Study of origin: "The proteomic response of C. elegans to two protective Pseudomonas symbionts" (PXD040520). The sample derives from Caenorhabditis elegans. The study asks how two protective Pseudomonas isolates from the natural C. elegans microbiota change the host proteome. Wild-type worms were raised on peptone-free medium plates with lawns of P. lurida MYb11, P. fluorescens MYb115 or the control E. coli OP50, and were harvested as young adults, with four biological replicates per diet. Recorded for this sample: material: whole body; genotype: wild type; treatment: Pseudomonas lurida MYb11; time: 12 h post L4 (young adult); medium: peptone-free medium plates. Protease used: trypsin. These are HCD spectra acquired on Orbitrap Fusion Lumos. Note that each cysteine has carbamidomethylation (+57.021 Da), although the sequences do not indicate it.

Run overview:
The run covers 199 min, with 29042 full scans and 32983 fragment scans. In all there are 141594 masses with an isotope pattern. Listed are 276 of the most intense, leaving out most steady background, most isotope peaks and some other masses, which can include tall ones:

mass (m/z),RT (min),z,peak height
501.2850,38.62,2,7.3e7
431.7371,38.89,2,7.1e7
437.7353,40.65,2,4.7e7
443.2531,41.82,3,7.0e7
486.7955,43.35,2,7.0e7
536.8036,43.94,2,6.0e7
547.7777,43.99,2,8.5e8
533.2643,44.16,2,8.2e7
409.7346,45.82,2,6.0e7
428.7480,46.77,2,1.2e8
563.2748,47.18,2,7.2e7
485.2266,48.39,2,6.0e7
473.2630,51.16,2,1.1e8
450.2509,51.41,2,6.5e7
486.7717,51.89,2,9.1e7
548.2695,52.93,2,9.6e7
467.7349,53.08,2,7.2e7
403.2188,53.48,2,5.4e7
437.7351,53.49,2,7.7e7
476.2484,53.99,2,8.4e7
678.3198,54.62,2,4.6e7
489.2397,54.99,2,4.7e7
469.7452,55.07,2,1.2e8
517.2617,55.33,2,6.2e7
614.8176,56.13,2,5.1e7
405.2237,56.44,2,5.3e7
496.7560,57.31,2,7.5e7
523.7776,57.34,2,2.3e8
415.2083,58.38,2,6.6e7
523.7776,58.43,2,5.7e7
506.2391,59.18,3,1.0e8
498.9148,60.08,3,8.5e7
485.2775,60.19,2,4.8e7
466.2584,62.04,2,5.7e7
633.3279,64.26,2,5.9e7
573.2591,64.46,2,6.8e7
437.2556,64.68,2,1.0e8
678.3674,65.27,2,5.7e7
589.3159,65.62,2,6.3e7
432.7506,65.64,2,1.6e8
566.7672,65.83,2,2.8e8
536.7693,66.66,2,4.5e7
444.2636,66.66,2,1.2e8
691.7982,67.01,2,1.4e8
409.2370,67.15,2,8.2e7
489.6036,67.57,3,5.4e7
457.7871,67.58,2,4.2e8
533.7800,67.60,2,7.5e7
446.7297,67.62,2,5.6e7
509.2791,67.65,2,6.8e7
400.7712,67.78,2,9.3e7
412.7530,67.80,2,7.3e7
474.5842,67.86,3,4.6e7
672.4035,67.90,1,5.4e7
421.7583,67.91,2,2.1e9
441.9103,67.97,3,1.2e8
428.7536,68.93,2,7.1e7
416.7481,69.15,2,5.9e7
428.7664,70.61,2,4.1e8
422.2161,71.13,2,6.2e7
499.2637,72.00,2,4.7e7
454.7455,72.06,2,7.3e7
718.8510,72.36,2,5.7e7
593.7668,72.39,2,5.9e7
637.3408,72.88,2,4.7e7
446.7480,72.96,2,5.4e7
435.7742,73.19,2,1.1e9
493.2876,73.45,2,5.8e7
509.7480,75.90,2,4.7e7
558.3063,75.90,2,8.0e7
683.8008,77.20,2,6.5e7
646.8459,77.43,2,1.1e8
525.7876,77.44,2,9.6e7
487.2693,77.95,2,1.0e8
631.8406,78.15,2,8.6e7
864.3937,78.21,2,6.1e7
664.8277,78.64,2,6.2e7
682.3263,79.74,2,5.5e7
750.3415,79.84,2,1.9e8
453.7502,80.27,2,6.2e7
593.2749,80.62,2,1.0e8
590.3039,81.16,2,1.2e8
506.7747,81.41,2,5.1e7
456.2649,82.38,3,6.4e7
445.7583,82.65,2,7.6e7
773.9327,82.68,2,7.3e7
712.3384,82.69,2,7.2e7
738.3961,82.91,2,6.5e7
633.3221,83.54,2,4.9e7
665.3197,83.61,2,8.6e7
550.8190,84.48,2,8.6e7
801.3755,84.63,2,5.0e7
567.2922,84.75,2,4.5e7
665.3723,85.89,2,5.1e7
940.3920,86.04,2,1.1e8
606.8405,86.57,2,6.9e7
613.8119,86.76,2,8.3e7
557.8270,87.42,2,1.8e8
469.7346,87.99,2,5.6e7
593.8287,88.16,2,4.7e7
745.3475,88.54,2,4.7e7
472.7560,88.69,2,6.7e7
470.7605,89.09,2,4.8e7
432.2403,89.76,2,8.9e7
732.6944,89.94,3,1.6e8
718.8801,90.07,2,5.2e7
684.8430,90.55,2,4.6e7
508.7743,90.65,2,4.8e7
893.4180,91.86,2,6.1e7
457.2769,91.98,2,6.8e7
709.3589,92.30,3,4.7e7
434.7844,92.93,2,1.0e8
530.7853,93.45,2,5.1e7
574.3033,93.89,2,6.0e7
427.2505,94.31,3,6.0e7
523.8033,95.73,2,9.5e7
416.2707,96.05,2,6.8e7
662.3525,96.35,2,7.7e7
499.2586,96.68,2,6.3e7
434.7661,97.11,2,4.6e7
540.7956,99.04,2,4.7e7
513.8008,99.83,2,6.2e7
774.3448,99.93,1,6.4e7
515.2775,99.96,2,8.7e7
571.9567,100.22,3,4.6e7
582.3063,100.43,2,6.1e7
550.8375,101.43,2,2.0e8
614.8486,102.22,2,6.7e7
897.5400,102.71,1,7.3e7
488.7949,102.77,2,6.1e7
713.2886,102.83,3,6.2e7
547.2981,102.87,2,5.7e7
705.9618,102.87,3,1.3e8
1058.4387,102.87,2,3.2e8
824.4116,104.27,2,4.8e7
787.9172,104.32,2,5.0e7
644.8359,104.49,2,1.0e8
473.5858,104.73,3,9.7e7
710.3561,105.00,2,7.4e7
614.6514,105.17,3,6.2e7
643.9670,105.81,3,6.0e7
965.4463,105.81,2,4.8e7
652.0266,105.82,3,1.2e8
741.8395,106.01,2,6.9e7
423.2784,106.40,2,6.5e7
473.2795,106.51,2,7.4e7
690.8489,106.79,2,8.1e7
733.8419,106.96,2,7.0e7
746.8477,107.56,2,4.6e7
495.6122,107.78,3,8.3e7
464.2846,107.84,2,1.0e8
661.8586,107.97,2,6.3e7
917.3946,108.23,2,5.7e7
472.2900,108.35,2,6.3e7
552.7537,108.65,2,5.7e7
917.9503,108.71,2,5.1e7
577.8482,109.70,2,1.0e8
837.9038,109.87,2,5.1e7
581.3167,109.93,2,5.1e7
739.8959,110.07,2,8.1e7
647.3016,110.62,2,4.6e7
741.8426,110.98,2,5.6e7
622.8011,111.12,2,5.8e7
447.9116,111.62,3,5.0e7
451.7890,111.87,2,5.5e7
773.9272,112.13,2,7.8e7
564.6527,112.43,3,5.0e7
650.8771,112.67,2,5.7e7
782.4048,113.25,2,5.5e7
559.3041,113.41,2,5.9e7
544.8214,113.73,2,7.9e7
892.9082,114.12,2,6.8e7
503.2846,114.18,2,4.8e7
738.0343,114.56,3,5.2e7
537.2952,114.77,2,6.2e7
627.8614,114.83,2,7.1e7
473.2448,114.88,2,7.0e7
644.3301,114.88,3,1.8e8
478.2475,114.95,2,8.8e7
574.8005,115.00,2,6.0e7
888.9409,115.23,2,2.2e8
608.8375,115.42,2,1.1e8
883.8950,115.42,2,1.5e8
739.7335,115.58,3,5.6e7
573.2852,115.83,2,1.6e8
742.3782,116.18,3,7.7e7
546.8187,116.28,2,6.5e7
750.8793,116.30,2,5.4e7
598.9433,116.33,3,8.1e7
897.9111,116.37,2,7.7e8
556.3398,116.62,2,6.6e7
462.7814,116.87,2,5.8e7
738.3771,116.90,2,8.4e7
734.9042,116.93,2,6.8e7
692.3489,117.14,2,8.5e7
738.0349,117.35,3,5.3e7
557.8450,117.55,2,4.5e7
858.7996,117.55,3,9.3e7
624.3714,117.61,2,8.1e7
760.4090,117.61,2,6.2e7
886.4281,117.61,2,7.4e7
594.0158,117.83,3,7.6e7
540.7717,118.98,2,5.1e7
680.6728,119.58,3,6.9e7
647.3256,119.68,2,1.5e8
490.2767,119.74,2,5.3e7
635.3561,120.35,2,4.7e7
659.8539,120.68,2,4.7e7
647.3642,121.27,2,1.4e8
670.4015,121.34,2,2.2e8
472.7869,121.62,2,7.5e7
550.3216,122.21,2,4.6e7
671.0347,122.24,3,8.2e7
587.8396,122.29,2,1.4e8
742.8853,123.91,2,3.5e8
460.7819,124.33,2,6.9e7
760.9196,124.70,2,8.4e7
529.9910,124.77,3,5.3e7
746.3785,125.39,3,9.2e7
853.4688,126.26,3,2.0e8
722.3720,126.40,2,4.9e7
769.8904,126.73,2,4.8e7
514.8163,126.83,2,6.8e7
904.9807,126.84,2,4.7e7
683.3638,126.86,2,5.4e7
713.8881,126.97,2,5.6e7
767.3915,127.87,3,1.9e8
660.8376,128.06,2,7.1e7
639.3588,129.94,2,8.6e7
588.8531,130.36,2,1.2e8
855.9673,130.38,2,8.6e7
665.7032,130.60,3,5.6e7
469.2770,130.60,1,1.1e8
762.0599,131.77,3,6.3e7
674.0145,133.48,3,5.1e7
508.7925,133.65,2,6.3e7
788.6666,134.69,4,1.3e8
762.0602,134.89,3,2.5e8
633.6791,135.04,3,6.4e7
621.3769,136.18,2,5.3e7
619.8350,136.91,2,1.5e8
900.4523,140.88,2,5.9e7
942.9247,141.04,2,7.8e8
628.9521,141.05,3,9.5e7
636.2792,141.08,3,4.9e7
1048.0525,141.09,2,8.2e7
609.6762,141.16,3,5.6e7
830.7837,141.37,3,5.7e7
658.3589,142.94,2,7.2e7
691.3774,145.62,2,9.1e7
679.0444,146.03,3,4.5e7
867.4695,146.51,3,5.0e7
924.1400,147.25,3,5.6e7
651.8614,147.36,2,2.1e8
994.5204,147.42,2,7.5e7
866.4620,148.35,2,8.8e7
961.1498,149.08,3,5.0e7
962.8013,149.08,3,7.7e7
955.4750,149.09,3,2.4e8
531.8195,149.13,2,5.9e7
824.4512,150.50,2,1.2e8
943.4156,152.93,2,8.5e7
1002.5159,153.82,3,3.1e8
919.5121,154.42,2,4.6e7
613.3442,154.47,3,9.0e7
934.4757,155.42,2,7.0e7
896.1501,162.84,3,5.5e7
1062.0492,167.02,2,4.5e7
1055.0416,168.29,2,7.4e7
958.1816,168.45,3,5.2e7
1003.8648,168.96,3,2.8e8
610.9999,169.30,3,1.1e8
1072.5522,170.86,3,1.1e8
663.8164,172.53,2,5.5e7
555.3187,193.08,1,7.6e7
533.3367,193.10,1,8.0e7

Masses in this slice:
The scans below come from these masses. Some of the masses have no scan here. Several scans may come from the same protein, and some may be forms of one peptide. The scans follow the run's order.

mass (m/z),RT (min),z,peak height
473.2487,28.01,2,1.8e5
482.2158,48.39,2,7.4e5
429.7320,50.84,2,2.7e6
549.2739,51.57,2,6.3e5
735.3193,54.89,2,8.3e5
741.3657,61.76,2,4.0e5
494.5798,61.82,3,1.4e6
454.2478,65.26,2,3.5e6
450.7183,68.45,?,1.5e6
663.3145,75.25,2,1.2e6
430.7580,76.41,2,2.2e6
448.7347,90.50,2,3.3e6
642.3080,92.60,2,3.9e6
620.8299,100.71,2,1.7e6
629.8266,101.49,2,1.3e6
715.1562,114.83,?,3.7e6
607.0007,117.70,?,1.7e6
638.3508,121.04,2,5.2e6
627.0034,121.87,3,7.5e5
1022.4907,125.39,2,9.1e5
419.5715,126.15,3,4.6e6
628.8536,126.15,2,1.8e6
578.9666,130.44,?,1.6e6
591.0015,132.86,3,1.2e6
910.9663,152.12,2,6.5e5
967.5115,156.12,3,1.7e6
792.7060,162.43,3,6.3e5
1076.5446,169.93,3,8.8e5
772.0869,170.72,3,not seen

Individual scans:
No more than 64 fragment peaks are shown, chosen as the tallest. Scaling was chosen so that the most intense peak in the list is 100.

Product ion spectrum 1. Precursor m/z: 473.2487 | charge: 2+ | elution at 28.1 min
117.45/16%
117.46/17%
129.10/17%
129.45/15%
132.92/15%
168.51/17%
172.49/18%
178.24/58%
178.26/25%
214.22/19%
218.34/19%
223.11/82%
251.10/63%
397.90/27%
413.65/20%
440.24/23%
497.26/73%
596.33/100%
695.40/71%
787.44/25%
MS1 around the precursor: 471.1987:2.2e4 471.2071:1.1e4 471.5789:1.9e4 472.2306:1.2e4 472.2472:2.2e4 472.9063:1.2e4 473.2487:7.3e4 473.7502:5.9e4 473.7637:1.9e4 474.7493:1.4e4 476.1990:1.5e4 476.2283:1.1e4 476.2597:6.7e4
Ranking:
1) SYVVGHQR [secure]
Assigned peaks: 223.11 a2, 251.10 b2, 440.24 y3, 497.26 y4, 596.33 y5, 695.40 y6

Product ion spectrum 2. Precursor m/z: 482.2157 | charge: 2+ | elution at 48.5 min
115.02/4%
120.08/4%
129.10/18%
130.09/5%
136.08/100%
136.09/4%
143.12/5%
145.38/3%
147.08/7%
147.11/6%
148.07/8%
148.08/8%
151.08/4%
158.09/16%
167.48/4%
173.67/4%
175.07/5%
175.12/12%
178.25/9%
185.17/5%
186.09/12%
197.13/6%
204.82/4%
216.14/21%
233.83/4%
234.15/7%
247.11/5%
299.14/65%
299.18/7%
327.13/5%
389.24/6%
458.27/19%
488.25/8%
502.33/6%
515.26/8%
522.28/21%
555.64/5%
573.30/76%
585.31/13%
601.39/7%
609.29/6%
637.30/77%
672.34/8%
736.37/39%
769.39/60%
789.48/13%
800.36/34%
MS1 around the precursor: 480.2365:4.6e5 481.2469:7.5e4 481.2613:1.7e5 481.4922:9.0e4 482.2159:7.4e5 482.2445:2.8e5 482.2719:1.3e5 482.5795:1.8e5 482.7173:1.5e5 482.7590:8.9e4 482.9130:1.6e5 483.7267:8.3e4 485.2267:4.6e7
Ranking:
1) YYDSM[Oxidation]IR [secure]
Assigned peaks: 136.08 Y immonium, 158.09 y1-NH3, 175.12 y1, 299.14 a2, 327.13 b2, 458.27 y4-CH4SO, 522.28 y4, 573.30 y5-CH4SO, 637.30 y5, 736.37 y6-CH4SO, 800.36 y6
Likely also present: SSSTVIIEK, 2+, precursor 482.27. Ions: 147.11 y1, 175.07 b2, 389.24 y3, 502.33 y4, 601.39 y5, 789.48 y7

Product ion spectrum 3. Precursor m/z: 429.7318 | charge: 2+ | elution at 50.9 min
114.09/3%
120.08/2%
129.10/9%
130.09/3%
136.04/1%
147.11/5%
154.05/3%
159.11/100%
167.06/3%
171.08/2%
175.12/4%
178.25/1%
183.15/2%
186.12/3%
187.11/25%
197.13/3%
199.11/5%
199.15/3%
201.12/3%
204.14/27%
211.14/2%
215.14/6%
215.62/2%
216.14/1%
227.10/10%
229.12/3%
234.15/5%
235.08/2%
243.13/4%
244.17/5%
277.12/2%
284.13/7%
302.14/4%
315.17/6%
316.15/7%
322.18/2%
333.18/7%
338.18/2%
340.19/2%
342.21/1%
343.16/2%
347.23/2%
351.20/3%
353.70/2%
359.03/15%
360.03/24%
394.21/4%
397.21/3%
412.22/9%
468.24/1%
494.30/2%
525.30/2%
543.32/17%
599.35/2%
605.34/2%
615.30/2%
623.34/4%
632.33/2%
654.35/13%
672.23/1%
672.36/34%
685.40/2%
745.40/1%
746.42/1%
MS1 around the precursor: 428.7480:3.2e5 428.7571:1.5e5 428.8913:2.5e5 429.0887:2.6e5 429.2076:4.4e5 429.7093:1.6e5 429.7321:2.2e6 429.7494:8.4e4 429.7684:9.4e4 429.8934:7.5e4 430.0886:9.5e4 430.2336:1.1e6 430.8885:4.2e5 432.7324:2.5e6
Ranking:
1) SVELPEGK [secure]
Assigned peaks: 129.10 y1-H2O, 130.09 y1-NH3, 147.11 y1, 159.11 a2, 183.15 LP-CO internal, 186.12 y2-H2O, 187.11 b2, 199.11 PE-CO internal, 201.12 VE-CO internal, 204.14 y2, 211.14 LP internal, 215.14 EL-CO internal, 215.62 y4(2+), 227.10 PE internal, 229.12 VE internal, 243.13 EL internal, 284.13 PEG internal, 315.17 y3-H2O, 316.15 b3, 322.18 ELP-H2O internal, 333.18 y3, 340.19 ELP internal, 342.21 VEL internal, 397.21 LPEG internal, 412.22 y4-H2O, 525.30 y5-H2O, 543.32 y5, 654.35 y6-H2O, 672.36 y6

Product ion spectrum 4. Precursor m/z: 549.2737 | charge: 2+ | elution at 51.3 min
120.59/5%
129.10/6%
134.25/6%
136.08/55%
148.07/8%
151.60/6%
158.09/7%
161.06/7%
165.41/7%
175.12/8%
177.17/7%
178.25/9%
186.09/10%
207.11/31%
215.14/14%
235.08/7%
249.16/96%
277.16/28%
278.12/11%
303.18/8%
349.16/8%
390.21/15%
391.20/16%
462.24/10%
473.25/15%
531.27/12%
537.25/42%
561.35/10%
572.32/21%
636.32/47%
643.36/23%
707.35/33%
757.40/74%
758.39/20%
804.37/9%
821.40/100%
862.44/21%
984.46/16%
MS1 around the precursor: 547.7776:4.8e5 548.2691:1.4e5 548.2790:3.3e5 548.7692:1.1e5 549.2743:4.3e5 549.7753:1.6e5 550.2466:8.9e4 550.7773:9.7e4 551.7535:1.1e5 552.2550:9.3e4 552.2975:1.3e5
Ranking:
1) LYNAVM[Oxidation]SAGR [secure]
Assigned peaks: 136.08 Y immonium, 158.09 y1-NH3, 175.12 y1, 186.09 NA internal, 235.08 M[Oxidation]S internal, 249.16 a2, 277.16 b2, 278.12 YN internal, 303.18 y3, 390.21 y4, 391.20 b3, 462.24 b4, 473.25 y5-CH4SO, 537.25 y5, 572.32 y6-CH4SO, 636.32 y6, 643.36 y7-CH4SO, 707.35 y7, 757.40 y8-CH4SO, 804.37 y8-NH3, 821.40 y8, 984.46 y9

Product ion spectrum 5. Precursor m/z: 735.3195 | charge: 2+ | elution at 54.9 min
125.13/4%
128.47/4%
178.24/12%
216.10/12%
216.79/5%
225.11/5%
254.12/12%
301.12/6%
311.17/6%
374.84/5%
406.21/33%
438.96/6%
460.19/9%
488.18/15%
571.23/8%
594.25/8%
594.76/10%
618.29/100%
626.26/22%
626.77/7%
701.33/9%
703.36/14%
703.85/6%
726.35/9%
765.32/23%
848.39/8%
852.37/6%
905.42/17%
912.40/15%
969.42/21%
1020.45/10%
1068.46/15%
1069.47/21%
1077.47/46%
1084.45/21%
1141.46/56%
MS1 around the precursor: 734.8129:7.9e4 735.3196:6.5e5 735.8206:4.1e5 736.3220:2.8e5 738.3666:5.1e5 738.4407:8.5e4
Ranking:
1) ISQGN[Deamidated]GFM[Oxidation]PDGSSR [secure]
Assigned peaks: 216.10 SQ internal, 301.12 QGN[Deamidated] internal, 311.17 b3-H2O, 406.21 y4, 571.23 y11(2+), 618.29 y6, 626.26 y12-H2O(2+), 701.33 y7-CH4SO, 765.32 y7, 848.39 y8-CH4SO, 852.37 b8, 905.42 y9-CH4SO, 912.40 y8, 969.42 y9, 1020.45 y10-CH4SO, 1077.47 y11-CH4SO, 1084.45 y10, 1141.46 y11

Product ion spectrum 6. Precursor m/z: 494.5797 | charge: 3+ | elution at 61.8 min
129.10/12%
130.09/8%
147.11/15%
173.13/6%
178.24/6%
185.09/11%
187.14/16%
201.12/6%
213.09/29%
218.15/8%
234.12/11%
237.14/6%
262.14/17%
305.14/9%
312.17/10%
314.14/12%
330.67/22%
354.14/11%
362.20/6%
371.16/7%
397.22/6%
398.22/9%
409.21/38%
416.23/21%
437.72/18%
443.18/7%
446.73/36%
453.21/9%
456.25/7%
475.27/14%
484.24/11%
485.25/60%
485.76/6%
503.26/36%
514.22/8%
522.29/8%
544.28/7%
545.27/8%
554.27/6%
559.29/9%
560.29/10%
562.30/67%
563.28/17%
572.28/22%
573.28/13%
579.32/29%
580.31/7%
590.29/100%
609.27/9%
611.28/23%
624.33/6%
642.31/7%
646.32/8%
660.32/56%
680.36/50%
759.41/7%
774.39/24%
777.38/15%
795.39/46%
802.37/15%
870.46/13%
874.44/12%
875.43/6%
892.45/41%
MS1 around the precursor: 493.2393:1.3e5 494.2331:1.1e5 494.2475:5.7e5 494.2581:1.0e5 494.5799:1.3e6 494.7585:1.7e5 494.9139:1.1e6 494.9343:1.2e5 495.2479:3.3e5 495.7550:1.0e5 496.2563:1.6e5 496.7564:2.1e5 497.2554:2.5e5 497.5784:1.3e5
Ranking:
1) RGTTSSPDTGIFDK [secure]
Assigned peaks: 129.10 y1-H2O, 130.09 y1-NH3, 147.11 y1, 185.09 SP internal, 213.09 PD internal, 262.14 y2, 314.14 PDT internal, 371.16 PDTG internal, 398.22 b4-H2O, 409.21 y3, 416.23 b4, 437.72 y8-H2O(2+), 446.73 y8(2+), 475.27 a5, 484.24 PDTGI internal, 485.25 b5-H2O, 503.26 b5, 522.29 y4, 562.30 a6, 572.28 b6-H2O, 579.32 y5, 590.29 b6, 680.36 y6, 777.38 y7-H2O, 795.39 y7, 802.37 b8, 874.44 y8-H2O, 892.45 y8

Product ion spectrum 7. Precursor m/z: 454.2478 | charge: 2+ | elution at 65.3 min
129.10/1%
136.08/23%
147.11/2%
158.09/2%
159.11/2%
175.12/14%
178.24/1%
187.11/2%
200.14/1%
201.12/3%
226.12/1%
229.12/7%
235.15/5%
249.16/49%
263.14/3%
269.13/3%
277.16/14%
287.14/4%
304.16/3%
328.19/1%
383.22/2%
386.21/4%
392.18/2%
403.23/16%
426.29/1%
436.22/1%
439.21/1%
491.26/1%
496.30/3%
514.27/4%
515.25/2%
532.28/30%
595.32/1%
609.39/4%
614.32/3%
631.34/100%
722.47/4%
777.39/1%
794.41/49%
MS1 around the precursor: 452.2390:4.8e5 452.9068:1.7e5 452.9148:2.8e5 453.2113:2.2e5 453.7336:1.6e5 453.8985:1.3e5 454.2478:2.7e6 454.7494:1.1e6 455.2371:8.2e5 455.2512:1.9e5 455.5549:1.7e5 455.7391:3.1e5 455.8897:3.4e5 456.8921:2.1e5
Ranking:
1) IYVEVER [secure]
Assigned peaks: 136.08 Y immonium, 158.09 y1-NH3, 175.12 y1, 201.12 VE-CO internal, 229.12 VE internal, 235.15 YV-CO internal, 249.16 a2, 263.14 YV internal, 277.16 b2, 287.14 y2-NH3, 304.16 y2, 328.19 VEV internal, 386.21 y3-NH3, 392.18 YVE internal, 403.23 y3, 491.26 YVEV internal, 514.27 y4-H2O, 515.25 y4-NH3, 532.28 y4, 614.32 y5-NH3, 631.34 y5, 794.41 y6

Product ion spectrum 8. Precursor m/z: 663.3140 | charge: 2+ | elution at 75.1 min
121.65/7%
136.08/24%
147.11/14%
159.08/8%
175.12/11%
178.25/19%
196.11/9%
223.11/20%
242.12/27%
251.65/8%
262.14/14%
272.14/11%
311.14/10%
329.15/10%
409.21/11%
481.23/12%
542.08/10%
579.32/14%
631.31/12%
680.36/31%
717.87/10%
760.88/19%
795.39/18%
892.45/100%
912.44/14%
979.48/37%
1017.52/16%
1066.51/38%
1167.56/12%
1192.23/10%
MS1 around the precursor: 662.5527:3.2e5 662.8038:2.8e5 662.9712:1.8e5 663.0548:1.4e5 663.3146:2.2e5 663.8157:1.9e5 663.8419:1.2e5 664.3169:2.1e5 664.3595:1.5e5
Against scan 6, the neutral mass is about 156.10 Da lighter. Recurring here: that scan's y1, y2, y3, y5, y6, y7 and y8.
Ranking:
1) GTTSSPDTGIFDK [secure]
Assigned peaks: 147.11 y1, 159.08 b2, 242.12 b3-H2O, 262.14 y2, 329.15 b4-H2O, 409.21 y3, 481.23 y9-H2O(2+), 579.32 y5, 631.31 PDTGIF internal, 680.36 y6, 795.39 y7, 892.45 y8, 979.48 y9, 1066.51 y10, 1167.56 y11

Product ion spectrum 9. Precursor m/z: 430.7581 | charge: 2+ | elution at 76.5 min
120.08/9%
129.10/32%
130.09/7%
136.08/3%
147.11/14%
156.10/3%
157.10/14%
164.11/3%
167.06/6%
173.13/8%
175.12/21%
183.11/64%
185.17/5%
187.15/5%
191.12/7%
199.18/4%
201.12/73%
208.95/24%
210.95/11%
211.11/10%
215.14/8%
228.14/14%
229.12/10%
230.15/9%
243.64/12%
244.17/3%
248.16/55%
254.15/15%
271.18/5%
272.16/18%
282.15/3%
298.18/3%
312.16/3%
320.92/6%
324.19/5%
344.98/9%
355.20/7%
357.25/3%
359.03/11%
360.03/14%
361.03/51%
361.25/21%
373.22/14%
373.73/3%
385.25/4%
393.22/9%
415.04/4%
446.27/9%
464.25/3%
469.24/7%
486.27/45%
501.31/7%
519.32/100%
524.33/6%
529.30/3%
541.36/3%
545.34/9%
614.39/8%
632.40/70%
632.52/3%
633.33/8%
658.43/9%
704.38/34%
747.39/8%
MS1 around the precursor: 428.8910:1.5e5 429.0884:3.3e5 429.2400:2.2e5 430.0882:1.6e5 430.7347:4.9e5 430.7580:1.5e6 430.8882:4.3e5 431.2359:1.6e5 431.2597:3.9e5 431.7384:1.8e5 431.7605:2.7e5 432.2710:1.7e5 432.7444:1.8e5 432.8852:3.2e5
Ranking:
1) EVLSALTK [secure]
Assigned peaks: 129.10 y1-H2O, 130.09 y1-NH3, 147.11 y1, 187.15 LT-CO internal, 201.12 a2, 211.11 b2-H2O, 215.14 LT internal, 229.12 b2, 230.15 y2-H2O, 248.16 y2, 254.15 LSA-H2O internal, 272.16 LSA internal, 324.19 b3-H2O, 361.25 y3, 385.25 LSAL internal, 501.31 y5-H2O, 519.32 y5, 614.39 y6-H2O, 632.40 y6

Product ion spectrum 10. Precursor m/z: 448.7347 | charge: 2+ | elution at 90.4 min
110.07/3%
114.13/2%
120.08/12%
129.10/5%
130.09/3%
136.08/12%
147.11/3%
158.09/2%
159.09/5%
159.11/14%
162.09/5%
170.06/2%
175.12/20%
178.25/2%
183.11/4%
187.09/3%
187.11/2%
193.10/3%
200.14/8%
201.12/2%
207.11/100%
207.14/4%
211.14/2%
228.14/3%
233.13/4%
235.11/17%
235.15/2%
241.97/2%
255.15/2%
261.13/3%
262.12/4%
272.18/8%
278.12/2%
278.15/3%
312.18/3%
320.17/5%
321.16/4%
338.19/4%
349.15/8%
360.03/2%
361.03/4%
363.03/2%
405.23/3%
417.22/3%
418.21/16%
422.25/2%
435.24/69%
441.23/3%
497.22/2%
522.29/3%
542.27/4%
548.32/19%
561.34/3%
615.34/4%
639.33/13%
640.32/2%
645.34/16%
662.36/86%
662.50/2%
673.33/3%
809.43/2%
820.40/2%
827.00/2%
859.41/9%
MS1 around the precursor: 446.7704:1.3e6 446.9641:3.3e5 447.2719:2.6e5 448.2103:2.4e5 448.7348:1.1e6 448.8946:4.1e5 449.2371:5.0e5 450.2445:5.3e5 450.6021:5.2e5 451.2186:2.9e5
Ranking:
1) SFNIPYR [secure]
Assigned peaks: 120.08 F immonium, 136.08 Y immonium, 158.09 y1-NH3, 175.12 y1, 200.14 NI-CO internal, 207.11 a2, 211.14 IP internal, 228.14 NI internal, 235.11 b2, 262.12 FN internal, 321.16 a3, 338.19 y2, 349.15 b3, 418.21 y3-NH3, 435.24 y3, 548.32 y4, 645.34 y5-NH3, 662.36 y5, 809.43 y6

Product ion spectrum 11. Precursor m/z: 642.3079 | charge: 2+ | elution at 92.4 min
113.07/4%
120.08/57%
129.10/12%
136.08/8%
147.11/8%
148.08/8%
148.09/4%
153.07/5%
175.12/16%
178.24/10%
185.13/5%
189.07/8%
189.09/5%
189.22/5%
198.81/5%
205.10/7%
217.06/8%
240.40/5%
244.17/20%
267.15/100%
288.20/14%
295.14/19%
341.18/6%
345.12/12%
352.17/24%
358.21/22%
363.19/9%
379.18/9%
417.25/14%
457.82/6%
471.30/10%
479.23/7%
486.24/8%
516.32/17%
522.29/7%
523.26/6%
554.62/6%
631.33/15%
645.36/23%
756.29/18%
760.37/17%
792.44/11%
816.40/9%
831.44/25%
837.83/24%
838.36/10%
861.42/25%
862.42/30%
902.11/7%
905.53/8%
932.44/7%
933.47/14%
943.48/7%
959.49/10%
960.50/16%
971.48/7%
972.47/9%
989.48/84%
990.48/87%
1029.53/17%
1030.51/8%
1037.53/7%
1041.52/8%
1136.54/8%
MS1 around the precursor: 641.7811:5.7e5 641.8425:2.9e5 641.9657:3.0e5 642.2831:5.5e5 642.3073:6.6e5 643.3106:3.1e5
Ranking:
1) FFGATECINPK [secure]
Assigned peaks: 120.08 F immonium, 129.10 y1-H2O, 147.11 y1, 205.10 FG internal, 244.17 y2, 267.15 a2, 295.14 b2, 341.18 y3-NH3, 352.17 b3, 358.21 y3, 471.30 y4, 486.24 y9-H2O(2+), 631.33 y5, 760.37 y6, 861.42 y7, 989.48 y9, 990.48 y9+i, 1136.54 y10

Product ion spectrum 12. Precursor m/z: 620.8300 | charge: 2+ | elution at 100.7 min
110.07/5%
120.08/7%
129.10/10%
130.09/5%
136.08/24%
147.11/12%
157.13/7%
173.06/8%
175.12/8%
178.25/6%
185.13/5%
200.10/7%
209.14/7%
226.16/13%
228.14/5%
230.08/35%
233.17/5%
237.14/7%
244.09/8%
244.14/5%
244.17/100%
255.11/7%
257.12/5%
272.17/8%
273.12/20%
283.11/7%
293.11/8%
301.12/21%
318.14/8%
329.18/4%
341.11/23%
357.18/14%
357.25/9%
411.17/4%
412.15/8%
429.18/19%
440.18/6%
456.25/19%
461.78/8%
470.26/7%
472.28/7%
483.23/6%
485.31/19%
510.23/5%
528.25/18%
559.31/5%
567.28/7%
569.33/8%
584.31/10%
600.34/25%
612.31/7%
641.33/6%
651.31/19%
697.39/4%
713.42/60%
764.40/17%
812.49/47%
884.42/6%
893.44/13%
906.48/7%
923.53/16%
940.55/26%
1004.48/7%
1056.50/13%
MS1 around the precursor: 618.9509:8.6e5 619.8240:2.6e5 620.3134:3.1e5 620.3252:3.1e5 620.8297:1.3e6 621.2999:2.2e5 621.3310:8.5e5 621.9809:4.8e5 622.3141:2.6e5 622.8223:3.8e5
Ranking:
1) N[Deamidated]GGAQVIDGAIPK [secure]
Assigned peaks: 129.10 y1-H2O, 130.09 y1-NH3, 147.11 y1, 157.13 AI-CO internal, 173.06 b2, 185.13 AI internal, 200.10 AQ internal, 226.16 y2-H2O, 228.14 QV internal, 230.08 b3, 244.09 DGA internal, 244.17 y2, 257.12 GAQ internal, 273.12 a4, 283.11 b4-H2O, 301.12 b4, 357.18 IDGA internal, 357.25 y3, 411.17 b5-H2O, 412.15 b5-NH3, 429.18 b5, 456.25 QVID internal, 461.78 y9-H2O(2+), 485.31 y5, 510.23 b6-H2O, 528.25 b6, 600.34 y6, 641.33 b7, 713.42 y7, 812.49 y8, 884.42 b10, 923.53 y9-NH3, 940.55 y9

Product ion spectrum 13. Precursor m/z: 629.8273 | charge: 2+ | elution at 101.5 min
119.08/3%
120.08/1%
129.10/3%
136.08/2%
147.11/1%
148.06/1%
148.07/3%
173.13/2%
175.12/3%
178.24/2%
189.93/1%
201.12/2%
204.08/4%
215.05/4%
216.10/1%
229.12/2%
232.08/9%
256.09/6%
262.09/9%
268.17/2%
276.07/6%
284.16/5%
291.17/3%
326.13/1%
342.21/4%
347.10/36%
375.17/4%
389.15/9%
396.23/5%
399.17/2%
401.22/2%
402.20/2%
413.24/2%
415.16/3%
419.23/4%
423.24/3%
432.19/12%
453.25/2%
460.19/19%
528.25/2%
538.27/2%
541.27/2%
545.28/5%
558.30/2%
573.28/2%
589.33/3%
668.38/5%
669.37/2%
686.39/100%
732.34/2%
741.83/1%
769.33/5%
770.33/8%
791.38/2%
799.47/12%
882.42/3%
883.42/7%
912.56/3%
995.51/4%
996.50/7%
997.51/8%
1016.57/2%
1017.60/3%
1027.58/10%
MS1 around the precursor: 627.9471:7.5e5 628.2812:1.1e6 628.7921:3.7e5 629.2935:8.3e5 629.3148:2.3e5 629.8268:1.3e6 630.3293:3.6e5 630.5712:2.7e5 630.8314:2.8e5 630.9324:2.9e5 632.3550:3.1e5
Ranking:
1) ACDLIPGLQGSK [secure]
Assigned peaks: 129.10 y1-H2O, 147.11 y1, 201.12 DL-CO internal, 204.08 a2, 229.12 DL internal, 232.08 b2, 268.17 IPG internal, 276.07 CD internal, 291.17 y3, 342.21 DLI internal, 347.10 b3, 389.15 CDL internal, 396.23 PGLQ internal, 401.22 y4-H2O, 402.20 y4-NH3, 419.23 y4, 432.19 a4, 460.19 b4, 545.28 a5, 573.28 b5, 589.33 y6, 668.38 y7-H2O, 686.39 y7, 799.47 y8, 912.56 y9, 1027.58 y10
Likely also present: TCLICADTFR, 2+, precursor 628.79. Ions: 175.12 y1, 262.09 b2, 375.17 b3, 423.24 y3, 769.33 y6, 882.42 y7, 995.51 y8

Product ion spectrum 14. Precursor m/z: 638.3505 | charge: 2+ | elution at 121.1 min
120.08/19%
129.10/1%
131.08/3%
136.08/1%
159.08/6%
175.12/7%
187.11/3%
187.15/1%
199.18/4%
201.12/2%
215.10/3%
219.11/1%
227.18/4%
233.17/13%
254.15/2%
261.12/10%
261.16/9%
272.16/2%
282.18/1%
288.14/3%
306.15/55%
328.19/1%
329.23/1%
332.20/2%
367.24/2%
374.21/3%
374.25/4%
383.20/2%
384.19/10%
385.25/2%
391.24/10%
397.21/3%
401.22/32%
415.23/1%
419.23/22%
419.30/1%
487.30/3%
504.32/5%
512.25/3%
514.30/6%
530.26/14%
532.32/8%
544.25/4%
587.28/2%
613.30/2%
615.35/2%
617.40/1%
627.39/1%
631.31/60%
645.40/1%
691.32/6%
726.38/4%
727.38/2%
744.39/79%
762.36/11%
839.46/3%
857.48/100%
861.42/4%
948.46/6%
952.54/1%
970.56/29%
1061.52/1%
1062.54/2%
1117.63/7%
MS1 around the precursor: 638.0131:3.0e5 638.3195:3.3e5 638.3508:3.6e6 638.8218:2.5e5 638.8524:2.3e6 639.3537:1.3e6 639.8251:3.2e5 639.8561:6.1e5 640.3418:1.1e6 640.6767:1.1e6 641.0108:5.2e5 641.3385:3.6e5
Ranking:
1) SAFILLTEPER [secure]
Assigned peaks: 120.08 F immonium, 131.08 a2, 159.08 b2, 175.12 y1, 199.18 IL-CO internal, 219.11 AF internal, 227.18 IL internal, 233.17 FI-CO internal, 261.16 FI internal, 288.14 b3-H2O, 306.15 b3, 332.20 AFI internal, 374.25 FIL internal, 384.19 y3-NH3, 391.24 a4, 401.22 y3, 419.23 b4, 504.32 a5, 512.25 y4-H2O, 514.30 b5-H2O, 530.26 y4, 532.32 b5, 613.30 y5-H2O, 617.40 a6, 627.39 b6-H2O, 631.31 y5, 645.40 b6, 726.38 y6-H2O, 744.39 y6, 839.46 y7-H2O, 857.48 y7, 952.54 y8-H2O, 970.56 y8, 1117.63 y9

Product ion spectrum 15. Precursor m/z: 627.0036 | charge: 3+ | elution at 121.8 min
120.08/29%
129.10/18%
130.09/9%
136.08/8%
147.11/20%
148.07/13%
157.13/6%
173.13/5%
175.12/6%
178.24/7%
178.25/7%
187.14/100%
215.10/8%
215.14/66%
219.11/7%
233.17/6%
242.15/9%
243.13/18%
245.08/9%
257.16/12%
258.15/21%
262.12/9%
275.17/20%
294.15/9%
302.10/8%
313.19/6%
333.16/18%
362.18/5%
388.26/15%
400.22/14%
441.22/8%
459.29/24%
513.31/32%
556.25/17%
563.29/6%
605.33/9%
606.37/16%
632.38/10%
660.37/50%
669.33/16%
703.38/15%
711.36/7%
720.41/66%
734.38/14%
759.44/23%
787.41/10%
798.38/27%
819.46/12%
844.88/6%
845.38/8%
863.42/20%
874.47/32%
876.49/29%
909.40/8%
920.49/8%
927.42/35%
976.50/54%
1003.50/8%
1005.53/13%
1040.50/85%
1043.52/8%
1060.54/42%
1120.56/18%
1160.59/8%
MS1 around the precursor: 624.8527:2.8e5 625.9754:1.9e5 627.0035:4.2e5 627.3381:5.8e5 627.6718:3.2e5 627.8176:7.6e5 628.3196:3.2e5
Ranking:
1) KGDVIFVDEGVNFAIQK [secure]
Assigned peaks: 120.08 F immonium, 129.10 y1-H2O, 130.09 y1-NH3, 147.11 y1, 215.10 DV internal, 219.11 FA internal, 242.15 IQ internal, 245.08 DE internal, 257.16 y2-H2O, 258.15 y2-NH3, 262.12 NF internal, 275.17 y2, 302.10 DEG internal, 313.19 AIQ internal, 333.16 NFA internal, 362.18 FVD internal, 388.26 y3, 400.22 b4, 459.29 y4, 513.31 b5, 606.37 y5, 632.38 a6, 660.37 b6, 703.38 y6-NH3, 720.41 y6, 759.44 b7, 819.46 y7, 874.47 b8, 876.49 y8, 1003.50 b9, 1005.53 y9, 1043.52 b10-NH3, 1060.54 b10, 1120.56 y10
Likely also present: TILEEIDFM[Oxidation]K, 2+, precursor 627.82. Ions: 215.14 b2, 294.15 y2, 441.22 y3, 669.33 y5, 798.38 y6, 927.42 y7, 1040.50 y8

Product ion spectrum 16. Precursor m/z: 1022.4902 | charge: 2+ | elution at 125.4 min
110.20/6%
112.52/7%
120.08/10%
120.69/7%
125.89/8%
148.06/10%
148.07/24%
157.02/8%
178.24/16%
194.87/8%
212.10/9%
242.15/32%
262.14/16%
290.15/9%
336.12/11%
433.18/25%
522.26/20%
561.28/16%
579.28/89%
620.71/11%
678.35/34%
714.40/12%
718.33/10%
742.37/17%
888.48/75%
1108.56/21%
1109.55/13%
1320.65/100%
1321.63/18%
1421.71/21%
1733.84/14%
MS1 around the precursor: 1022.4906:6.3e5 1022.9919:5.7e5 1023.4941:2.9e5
Ranking:
1) AAVFSM[Oxidation]TPDGYPLVGPYDK [secure]
Assigned peaks: 120.08 F immonium, 242.15 b3, 262.14 y2, 336.12 SM[Oxidation]T internal, 433.18 SM[Oxidation]TP internal, 522.26 y4, 561.28 y5-H2O, 579.28 y5, 678.35 y6, 888.48 y8, 1320.65 y12, 1421.71 y13

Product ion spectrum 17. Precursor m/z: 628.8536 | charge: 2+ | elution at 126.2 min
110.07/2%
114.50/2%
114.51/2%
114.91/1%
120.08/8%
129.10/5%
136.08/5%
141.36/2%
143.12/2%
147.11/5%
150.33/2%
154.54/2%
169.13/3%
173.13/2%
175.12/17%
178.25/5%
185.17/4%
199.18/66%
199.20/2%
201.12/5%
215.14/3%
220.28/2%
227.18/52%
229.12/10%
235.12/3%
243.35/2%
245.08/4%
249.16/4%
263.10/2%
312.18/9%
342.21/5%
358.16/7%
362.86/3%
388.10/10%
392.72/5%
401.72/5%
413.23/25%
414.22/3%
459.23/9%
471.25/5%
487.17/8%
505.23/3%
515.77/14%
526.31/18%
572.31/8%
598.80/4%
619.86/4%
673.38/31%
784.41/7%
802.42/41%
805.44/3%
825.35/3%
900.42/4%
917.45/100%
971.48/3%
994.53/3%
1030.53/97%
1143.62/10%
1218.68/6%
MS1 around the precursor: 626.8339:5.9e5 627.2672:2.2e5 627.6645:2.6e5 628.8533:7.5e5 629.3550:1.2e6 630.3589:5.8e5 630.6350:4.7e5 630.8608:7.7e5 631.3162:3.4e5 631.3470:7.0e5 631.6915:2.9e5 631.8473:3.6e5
Ranking:
1) LLIDEFITHR [secure]
Assigned peaks: 110.07 H immonium, 120.08 F immonium, 175.12 y1, 199.18 a2, 201.12 ID-CO internal, 215.14 IT internal, 227.18 b2, 229.12 ID internal, 245.08 DE internal, 312.18 y2, 342.21 LID internal, 358.16 IDE internal, 401.72 y6(2+), 413.23 y3, 459.23 y7(2+), 471.25 LIDE internal, 515.77 y8(2+), 526.31 y4, 572.31 y9(2+), 619.86 precursor-H2O(2+), 673.38 y5, 784.41 y6-H2O, 802.42 y6, 900.42 y7-NH3, 917.45 y7, 1030.53 y8, 1143.62 y9

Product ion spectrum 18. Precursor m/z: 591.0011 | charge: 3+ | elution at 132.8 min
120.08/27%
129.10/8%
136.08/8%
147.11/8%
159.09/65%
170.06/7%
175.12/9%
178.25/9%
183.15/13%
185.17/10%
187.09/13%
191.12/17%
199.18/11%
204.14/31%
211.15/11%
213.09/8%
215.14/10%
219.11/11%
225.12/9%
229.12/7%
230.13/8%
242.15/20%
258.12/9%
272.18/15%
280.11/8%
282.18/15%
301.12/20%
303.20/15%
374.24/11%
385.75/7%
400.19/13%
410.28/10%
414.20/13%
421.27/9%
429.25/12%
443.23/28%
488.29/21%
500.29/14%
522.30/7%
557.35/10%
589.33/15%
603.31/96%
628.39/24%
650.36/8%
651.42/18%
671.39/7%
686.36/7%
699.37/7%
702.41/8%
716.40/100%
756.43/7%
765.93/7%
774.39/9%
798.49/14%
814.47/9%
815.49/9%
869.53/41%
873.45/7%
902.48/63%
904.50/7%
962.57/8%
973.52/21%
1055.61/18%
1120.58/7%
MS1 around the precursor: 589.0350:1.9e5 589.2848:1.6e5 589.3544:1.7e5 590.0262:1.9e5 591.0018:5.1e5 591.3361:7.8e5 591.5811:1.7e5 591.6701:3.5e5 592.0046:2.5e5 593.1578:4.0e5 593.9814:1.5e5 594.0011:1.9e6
Ranking:
1) LQKPIAFAWIDNAVGK [secure]
Assigned peaks: 120.08 F immonium, 129.10 y1-H2O, 147.11 y1, 159.09 W immonium, 183.15 PI-CO internal, 191.12 AF-CO internal, 204.14 y2, 211.15 PI internal, 219.11 AF internal, 225.12 b2-NH3, 229.12 ID internal, 230.13 AW-CO internal, 242.15 b2, 258.12 AW internal, 282.18 b5-NH3(2+), 301.12 DNA internal, 303.20 y3, 374.24 y4, 400.19 DNAV internal, 410.28 KPIA internal, 414.20 IDNA internal, 429.25 PIAF internal, 443.23 y8-NH3(2+), 488.29 y5, 500.29 PIAFA internal, 603.31 y6, 651.42 b6, 699.37 y7-NH3, 716.40 y7, 756.43 y14-H2O(2+), 798.49 b7, 869.53 b8, 902.48 y8, 973.52 y9, 1055.61 b9, 1120.58 y10

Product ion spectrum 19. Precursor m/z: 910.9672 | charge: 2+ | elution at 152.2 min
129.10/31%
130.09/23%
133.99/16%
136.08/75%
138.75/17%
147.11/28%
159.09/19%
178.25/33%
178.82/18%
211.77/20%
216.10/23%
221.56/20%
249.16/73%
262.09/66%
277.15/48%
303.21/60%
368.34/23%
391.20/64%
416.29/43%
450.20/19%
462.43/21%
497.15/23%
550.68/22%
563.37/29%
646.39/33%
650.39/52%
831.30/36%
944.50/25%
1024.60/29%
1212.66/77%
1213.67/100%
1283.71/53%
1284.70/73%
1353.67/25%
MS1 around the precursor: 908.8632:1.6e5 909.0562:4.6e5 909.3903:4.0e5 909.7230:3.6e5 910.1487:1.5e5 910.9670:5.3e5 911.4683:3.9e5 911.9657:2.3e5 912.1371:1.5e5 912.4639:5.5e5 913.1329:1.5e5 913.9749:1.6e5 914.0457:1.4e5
Ranking:
1) YLNM[Oxidation]ASTNFLSFIGVK [secure]
Assigned peaks: 129.10 y1-H2O, 130.09 y1-NH3, 136.08 Y immonium, 147.11 y1, 216.10 TN internal, 249.16 a2, 262.09 NM[Oxidation] internal, 277.15 b2, 303.21 y3, 391.20 b3, 416.29 y4, 563.37 y5, 650.39 y6, 1024.60 y9, 1212.66 y11, 1213.67 y11+i, 1283.71 y12, 1284.70 y12+i

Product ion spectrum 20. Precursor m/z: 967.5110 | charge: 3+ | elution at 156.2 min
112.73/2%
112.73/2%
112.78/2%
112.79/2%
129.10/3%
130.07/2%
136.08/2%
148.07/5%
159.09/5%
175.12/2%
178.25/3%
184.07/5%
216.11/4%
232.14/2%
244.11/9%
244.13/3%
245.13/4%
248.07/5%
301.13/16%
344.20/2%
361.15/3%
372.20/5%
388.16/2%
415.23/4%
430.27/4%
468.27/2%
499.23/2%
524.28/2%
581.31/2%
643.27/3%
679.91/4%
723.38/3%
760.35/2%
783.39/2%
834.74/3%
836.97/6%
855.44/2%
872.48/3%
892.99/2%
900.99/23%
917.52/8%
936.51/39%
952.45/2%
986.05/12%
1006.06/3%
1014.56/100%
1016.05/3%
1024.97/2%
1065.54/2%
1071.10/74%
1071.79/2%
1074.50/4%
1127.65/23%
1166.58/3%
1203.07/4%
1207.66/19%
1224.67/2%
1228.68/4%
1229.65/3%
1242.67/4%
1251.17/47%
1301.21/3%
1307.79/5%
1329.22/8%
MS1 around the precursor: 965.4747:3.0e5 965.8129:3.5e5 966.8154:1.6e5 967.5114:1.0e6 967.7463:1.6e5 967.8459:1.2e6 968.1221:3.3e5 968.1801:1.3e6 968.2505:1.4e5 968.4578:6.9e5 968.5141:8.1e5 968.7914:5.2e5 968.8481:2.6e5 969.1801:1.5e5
Ranking:
1) GWGVSCIIGVAGAGQEIATRPFQLVTGR [secure]
Assigned peaks: 159.09 W immonium, 175.12 y1, 216.11 a2, 232.14 y2, 244.11 b2, 245.13 PF internal, 248.07 SC internal, 301.13 b3, 361.15 SCI internal, 415.23 y4-NH3, 679.91 y12(2+), 760.35 b7, 836.97 y15(2+), 872.48 y16(2+), 900.99 y17(2+), 917.52 y8, 936.51 y18(2+), 986.05 y19(2+), 1014.56 y20(2+), 1071.10 y21(2+), 1127.65 y22(2+), 1207.66 y23(2+), 1228.68 y11-NH3, 1242.67 y24-NH3(2+), 1251.17 y24(2+), 1329.22 y26(2+)

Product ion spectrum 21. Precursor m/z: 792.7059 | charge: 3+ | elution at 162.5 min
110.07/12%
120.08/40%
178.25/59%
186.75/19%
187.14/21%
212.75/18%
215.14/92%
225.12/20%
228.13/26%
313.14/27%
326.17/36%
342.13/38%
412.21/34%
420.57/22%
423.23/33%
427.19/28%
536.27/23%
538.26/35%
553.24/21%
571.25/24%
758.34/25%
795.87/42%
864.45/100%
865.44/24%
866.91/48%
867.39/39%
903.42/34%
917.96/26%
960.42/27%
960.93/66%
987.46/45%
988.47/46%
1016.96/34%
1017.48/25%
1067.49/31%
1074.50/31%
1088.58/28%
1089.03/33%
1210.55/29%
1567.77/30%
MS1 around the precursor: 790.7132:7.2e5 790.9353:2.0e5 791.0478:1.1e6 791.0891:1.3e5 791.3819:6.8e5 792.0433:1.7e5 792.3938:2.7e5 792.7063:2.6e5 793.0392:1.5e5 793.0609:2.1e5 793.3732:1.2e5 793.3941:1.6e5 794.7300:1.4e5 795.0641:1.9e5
Ranking:
1) ELTLDTNPFECGIGGLVDFEK + a sodium ion in place of a proton (+21.982 Da) (site open) [uncertain]
Assigned peaks: 120.08 F immonium, 215.14 a2, 225.12 b2-H2O, 326.17 b3-H2O, 423.23 y3, 538.26 y4, 864.45 y8, 960.42 y17(2+), 1016.96 y18(2+), 1067.49 y19(2+), 1567.77 y14

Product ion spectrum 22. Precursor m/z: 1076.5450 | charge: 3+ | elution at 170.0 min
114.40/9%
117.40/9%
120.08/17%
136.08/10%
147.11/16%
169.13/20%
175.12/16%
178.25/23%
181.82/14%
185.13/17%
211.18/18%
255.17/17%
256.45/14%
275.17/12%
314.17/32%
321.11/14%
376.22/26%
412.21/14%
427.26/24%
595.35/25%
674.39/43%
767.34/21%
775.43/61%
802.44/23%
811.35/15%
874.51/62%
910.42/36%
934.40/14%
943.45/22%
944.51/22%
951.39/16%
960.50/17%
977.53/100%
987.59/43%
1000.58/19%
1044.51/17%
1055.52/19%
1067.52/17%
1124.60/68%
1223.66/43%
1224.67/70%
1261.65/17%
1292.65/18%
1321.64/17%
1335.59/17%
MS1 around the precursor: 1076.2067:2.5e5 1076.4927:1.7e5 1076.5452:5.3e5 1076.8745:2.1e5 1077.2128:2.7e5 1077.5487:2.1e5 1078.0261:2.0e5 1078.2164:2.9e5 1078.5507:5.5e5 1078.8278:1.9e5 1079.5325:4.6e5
Ranking:
1) LAELLDFPVDEM[Oxidation]ESFVCNLIVTGQITGAK isolated at M+2 [probable]
2) LAELLDFP[Oxidation]VDEMESFVCNLIVTGQITGAK isolated at M+2 [outside chance]
The site of the modification is ambiguous.
Assigned peaks (best match): 120.08 F immonium, 147.11 y1, 185.13 b2, 275.17 y3, 314.17 b3, 376.22 y4, 427.26 b4, 674.39 y7, 775.43 y8, 802.44 b7, 874.51 y9, 987.59 y10

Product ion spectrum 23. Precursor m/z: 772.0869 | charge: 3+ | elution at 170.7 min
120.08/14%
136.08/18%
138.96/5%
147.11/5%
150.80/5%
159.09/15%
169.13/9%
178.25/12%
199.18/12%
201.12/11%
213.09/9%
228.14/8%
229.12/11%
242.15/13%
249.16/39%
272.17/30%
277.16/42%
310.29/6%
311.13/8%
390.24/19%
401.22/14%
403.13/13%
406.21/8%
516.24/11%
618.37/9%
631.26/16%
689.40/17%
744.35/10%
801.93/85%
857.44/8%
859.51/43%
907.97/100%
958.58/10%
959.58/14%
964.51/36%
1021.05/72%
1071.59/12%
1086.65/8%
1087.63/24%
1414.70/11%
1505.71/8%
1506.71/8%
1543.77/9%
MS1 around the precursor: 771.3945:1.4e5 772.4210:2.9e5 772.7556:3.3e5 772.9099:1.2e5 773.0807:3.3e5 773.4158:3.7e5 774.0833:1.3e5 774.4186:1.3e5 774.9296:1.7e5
Ranking:
1) VEEGSTVAVWGLGAVGLAVIMGAK [probable]
Assigned peaks: 147.11 y1, 159.09 W immonium, 201.12 a2, 229.12 b2, 406.21 y4, 618.37 y6, 689.40 y7, 859.51 y9, 958.58 y10, 1086.65 y12

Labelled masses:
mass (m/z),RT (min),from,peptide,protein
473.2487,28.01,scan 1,SYVVGHQR,sptl-1
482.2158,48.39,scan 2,YYDSM[Oxidation]IR,rpn-5
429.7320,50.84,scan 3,SVELPEGK,adh-5
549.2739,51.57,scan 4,LYNAVM[Oxidation]SAGR,"Dimethylglycine dehydrogenase, mitochondrial (A0A486WWC6)"
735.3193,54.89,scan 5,ISQGN[Deamidated]GFM[Oxidation]PDGSSR,adh-5
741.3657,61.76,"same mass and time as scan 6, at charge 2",RGTTSSPDTGIFDK,rpn-5
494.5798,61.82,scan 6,RGTTSSPDTGIFDK,rpn-5
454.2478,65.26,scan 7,IYVEVER,rpn-5
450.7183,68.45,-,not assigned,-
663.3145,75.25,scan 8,GTTSSPDTGIFDK,rpn-5
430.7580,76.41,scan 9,EVLSALTK,"Dimethylglycine dehydrogenase, mitochondrial (A0A486WWC6)"
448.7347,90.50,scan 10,SFNIPYR,lec-3
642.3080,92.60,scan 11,FFGATECINPK,adh-5
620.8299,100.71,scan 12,N[Deamidated]GGAQVIDGAIPK,"Dimethylglycine dehydrogenase, mitochondrial (A0A486WWC6)"
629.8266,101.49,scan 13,ACDLIPGLQGSK,"Dimethylglycine dehydrogenase, mitochondrial (A0A486WWC6)"
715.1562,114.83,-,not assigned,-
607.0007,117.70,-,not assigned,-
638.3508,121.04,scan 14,SAFILLTEPER,"Dimethylglycine dehydrogenase, mitochondrial (A0A486WWC6)"
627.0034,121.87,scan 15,KGDVIFVDEGVNFAIQK,sptl-1
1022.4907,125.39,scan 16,AAVFSM[Oxidation]TPDGYPLVGPYDK,"Dimethylglycine dehydrogenase, mitochondrial (A0A486WWC6)"
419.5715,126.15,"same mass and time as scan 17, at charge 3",LLIDEFITHR,adh-5
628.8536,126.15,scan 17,LLIDEFITHR,adh-5
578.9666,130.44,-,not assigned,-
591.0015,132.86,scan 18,LQKPIAFAWIDNAVGK,"Dimethylglycine dehydrogenase, mitochondrial (A0A486WWC6)"
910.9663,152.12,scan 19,YLNM[Oxidation]ASTNFLSFIGVK,sptl-1
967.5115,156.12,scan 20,GWGVSCIIGVAGAGQEIATRPFQLVTGR,adh-5
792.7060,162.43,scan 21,ELTLDTNPFECGIGGLVDFEK + a sodium ion in place of a proton (+21.982 Da) (site open) (only a guess),"Dimethylglycine dehydrogenase, mitochondrial (A0A486WWC6), if the peptide is right"
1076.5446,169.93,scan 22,LAELLDFPVDEM[Oxidation]ESFVCNLIVTGQITGAK isolated at M+2 (site uncertain),rpn-5
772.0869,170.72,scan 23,VEEGSTVAVWGLGAVGLAVIMGAK,adh-5

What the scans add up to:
- Scans 1, 15 and 19: 3 peptides of Serine palmitoyltransferase 1 (sptl-1, P91079). These scans cover residues 88-103, 169-185 and 310-317 of its 458 residues.
- Scans 2, 6, 7, 8 and 22: 5 peptides of PCI domain-containing protein (rpn-5, Q19324). These scans cover residues 158-164, 251-257, 356-369 and 404-432 of its 490 residues.
- Scans 3, 5, 11, 17, 20 and 23: 6 peptides of Alcohol dehydrogenase class-3 (adh-5, Q17335). These scans cover residues 119-132, 192-215, 237-255, 292-319 and 347-356 of its 384 residues.
- Scans 4, 9, 12, 13, 14, 16 and 18: 7 peptides of Dimethylglycine dehydrogenase, mitochondrial (CELE_Y37E3.17, A0A486WWC6). These scans cover residues 199-211, 340-351, 356-374, 566-576, 616-623, 672-681 and 798-813 of its 840 residues. Scan 21 may belong here too.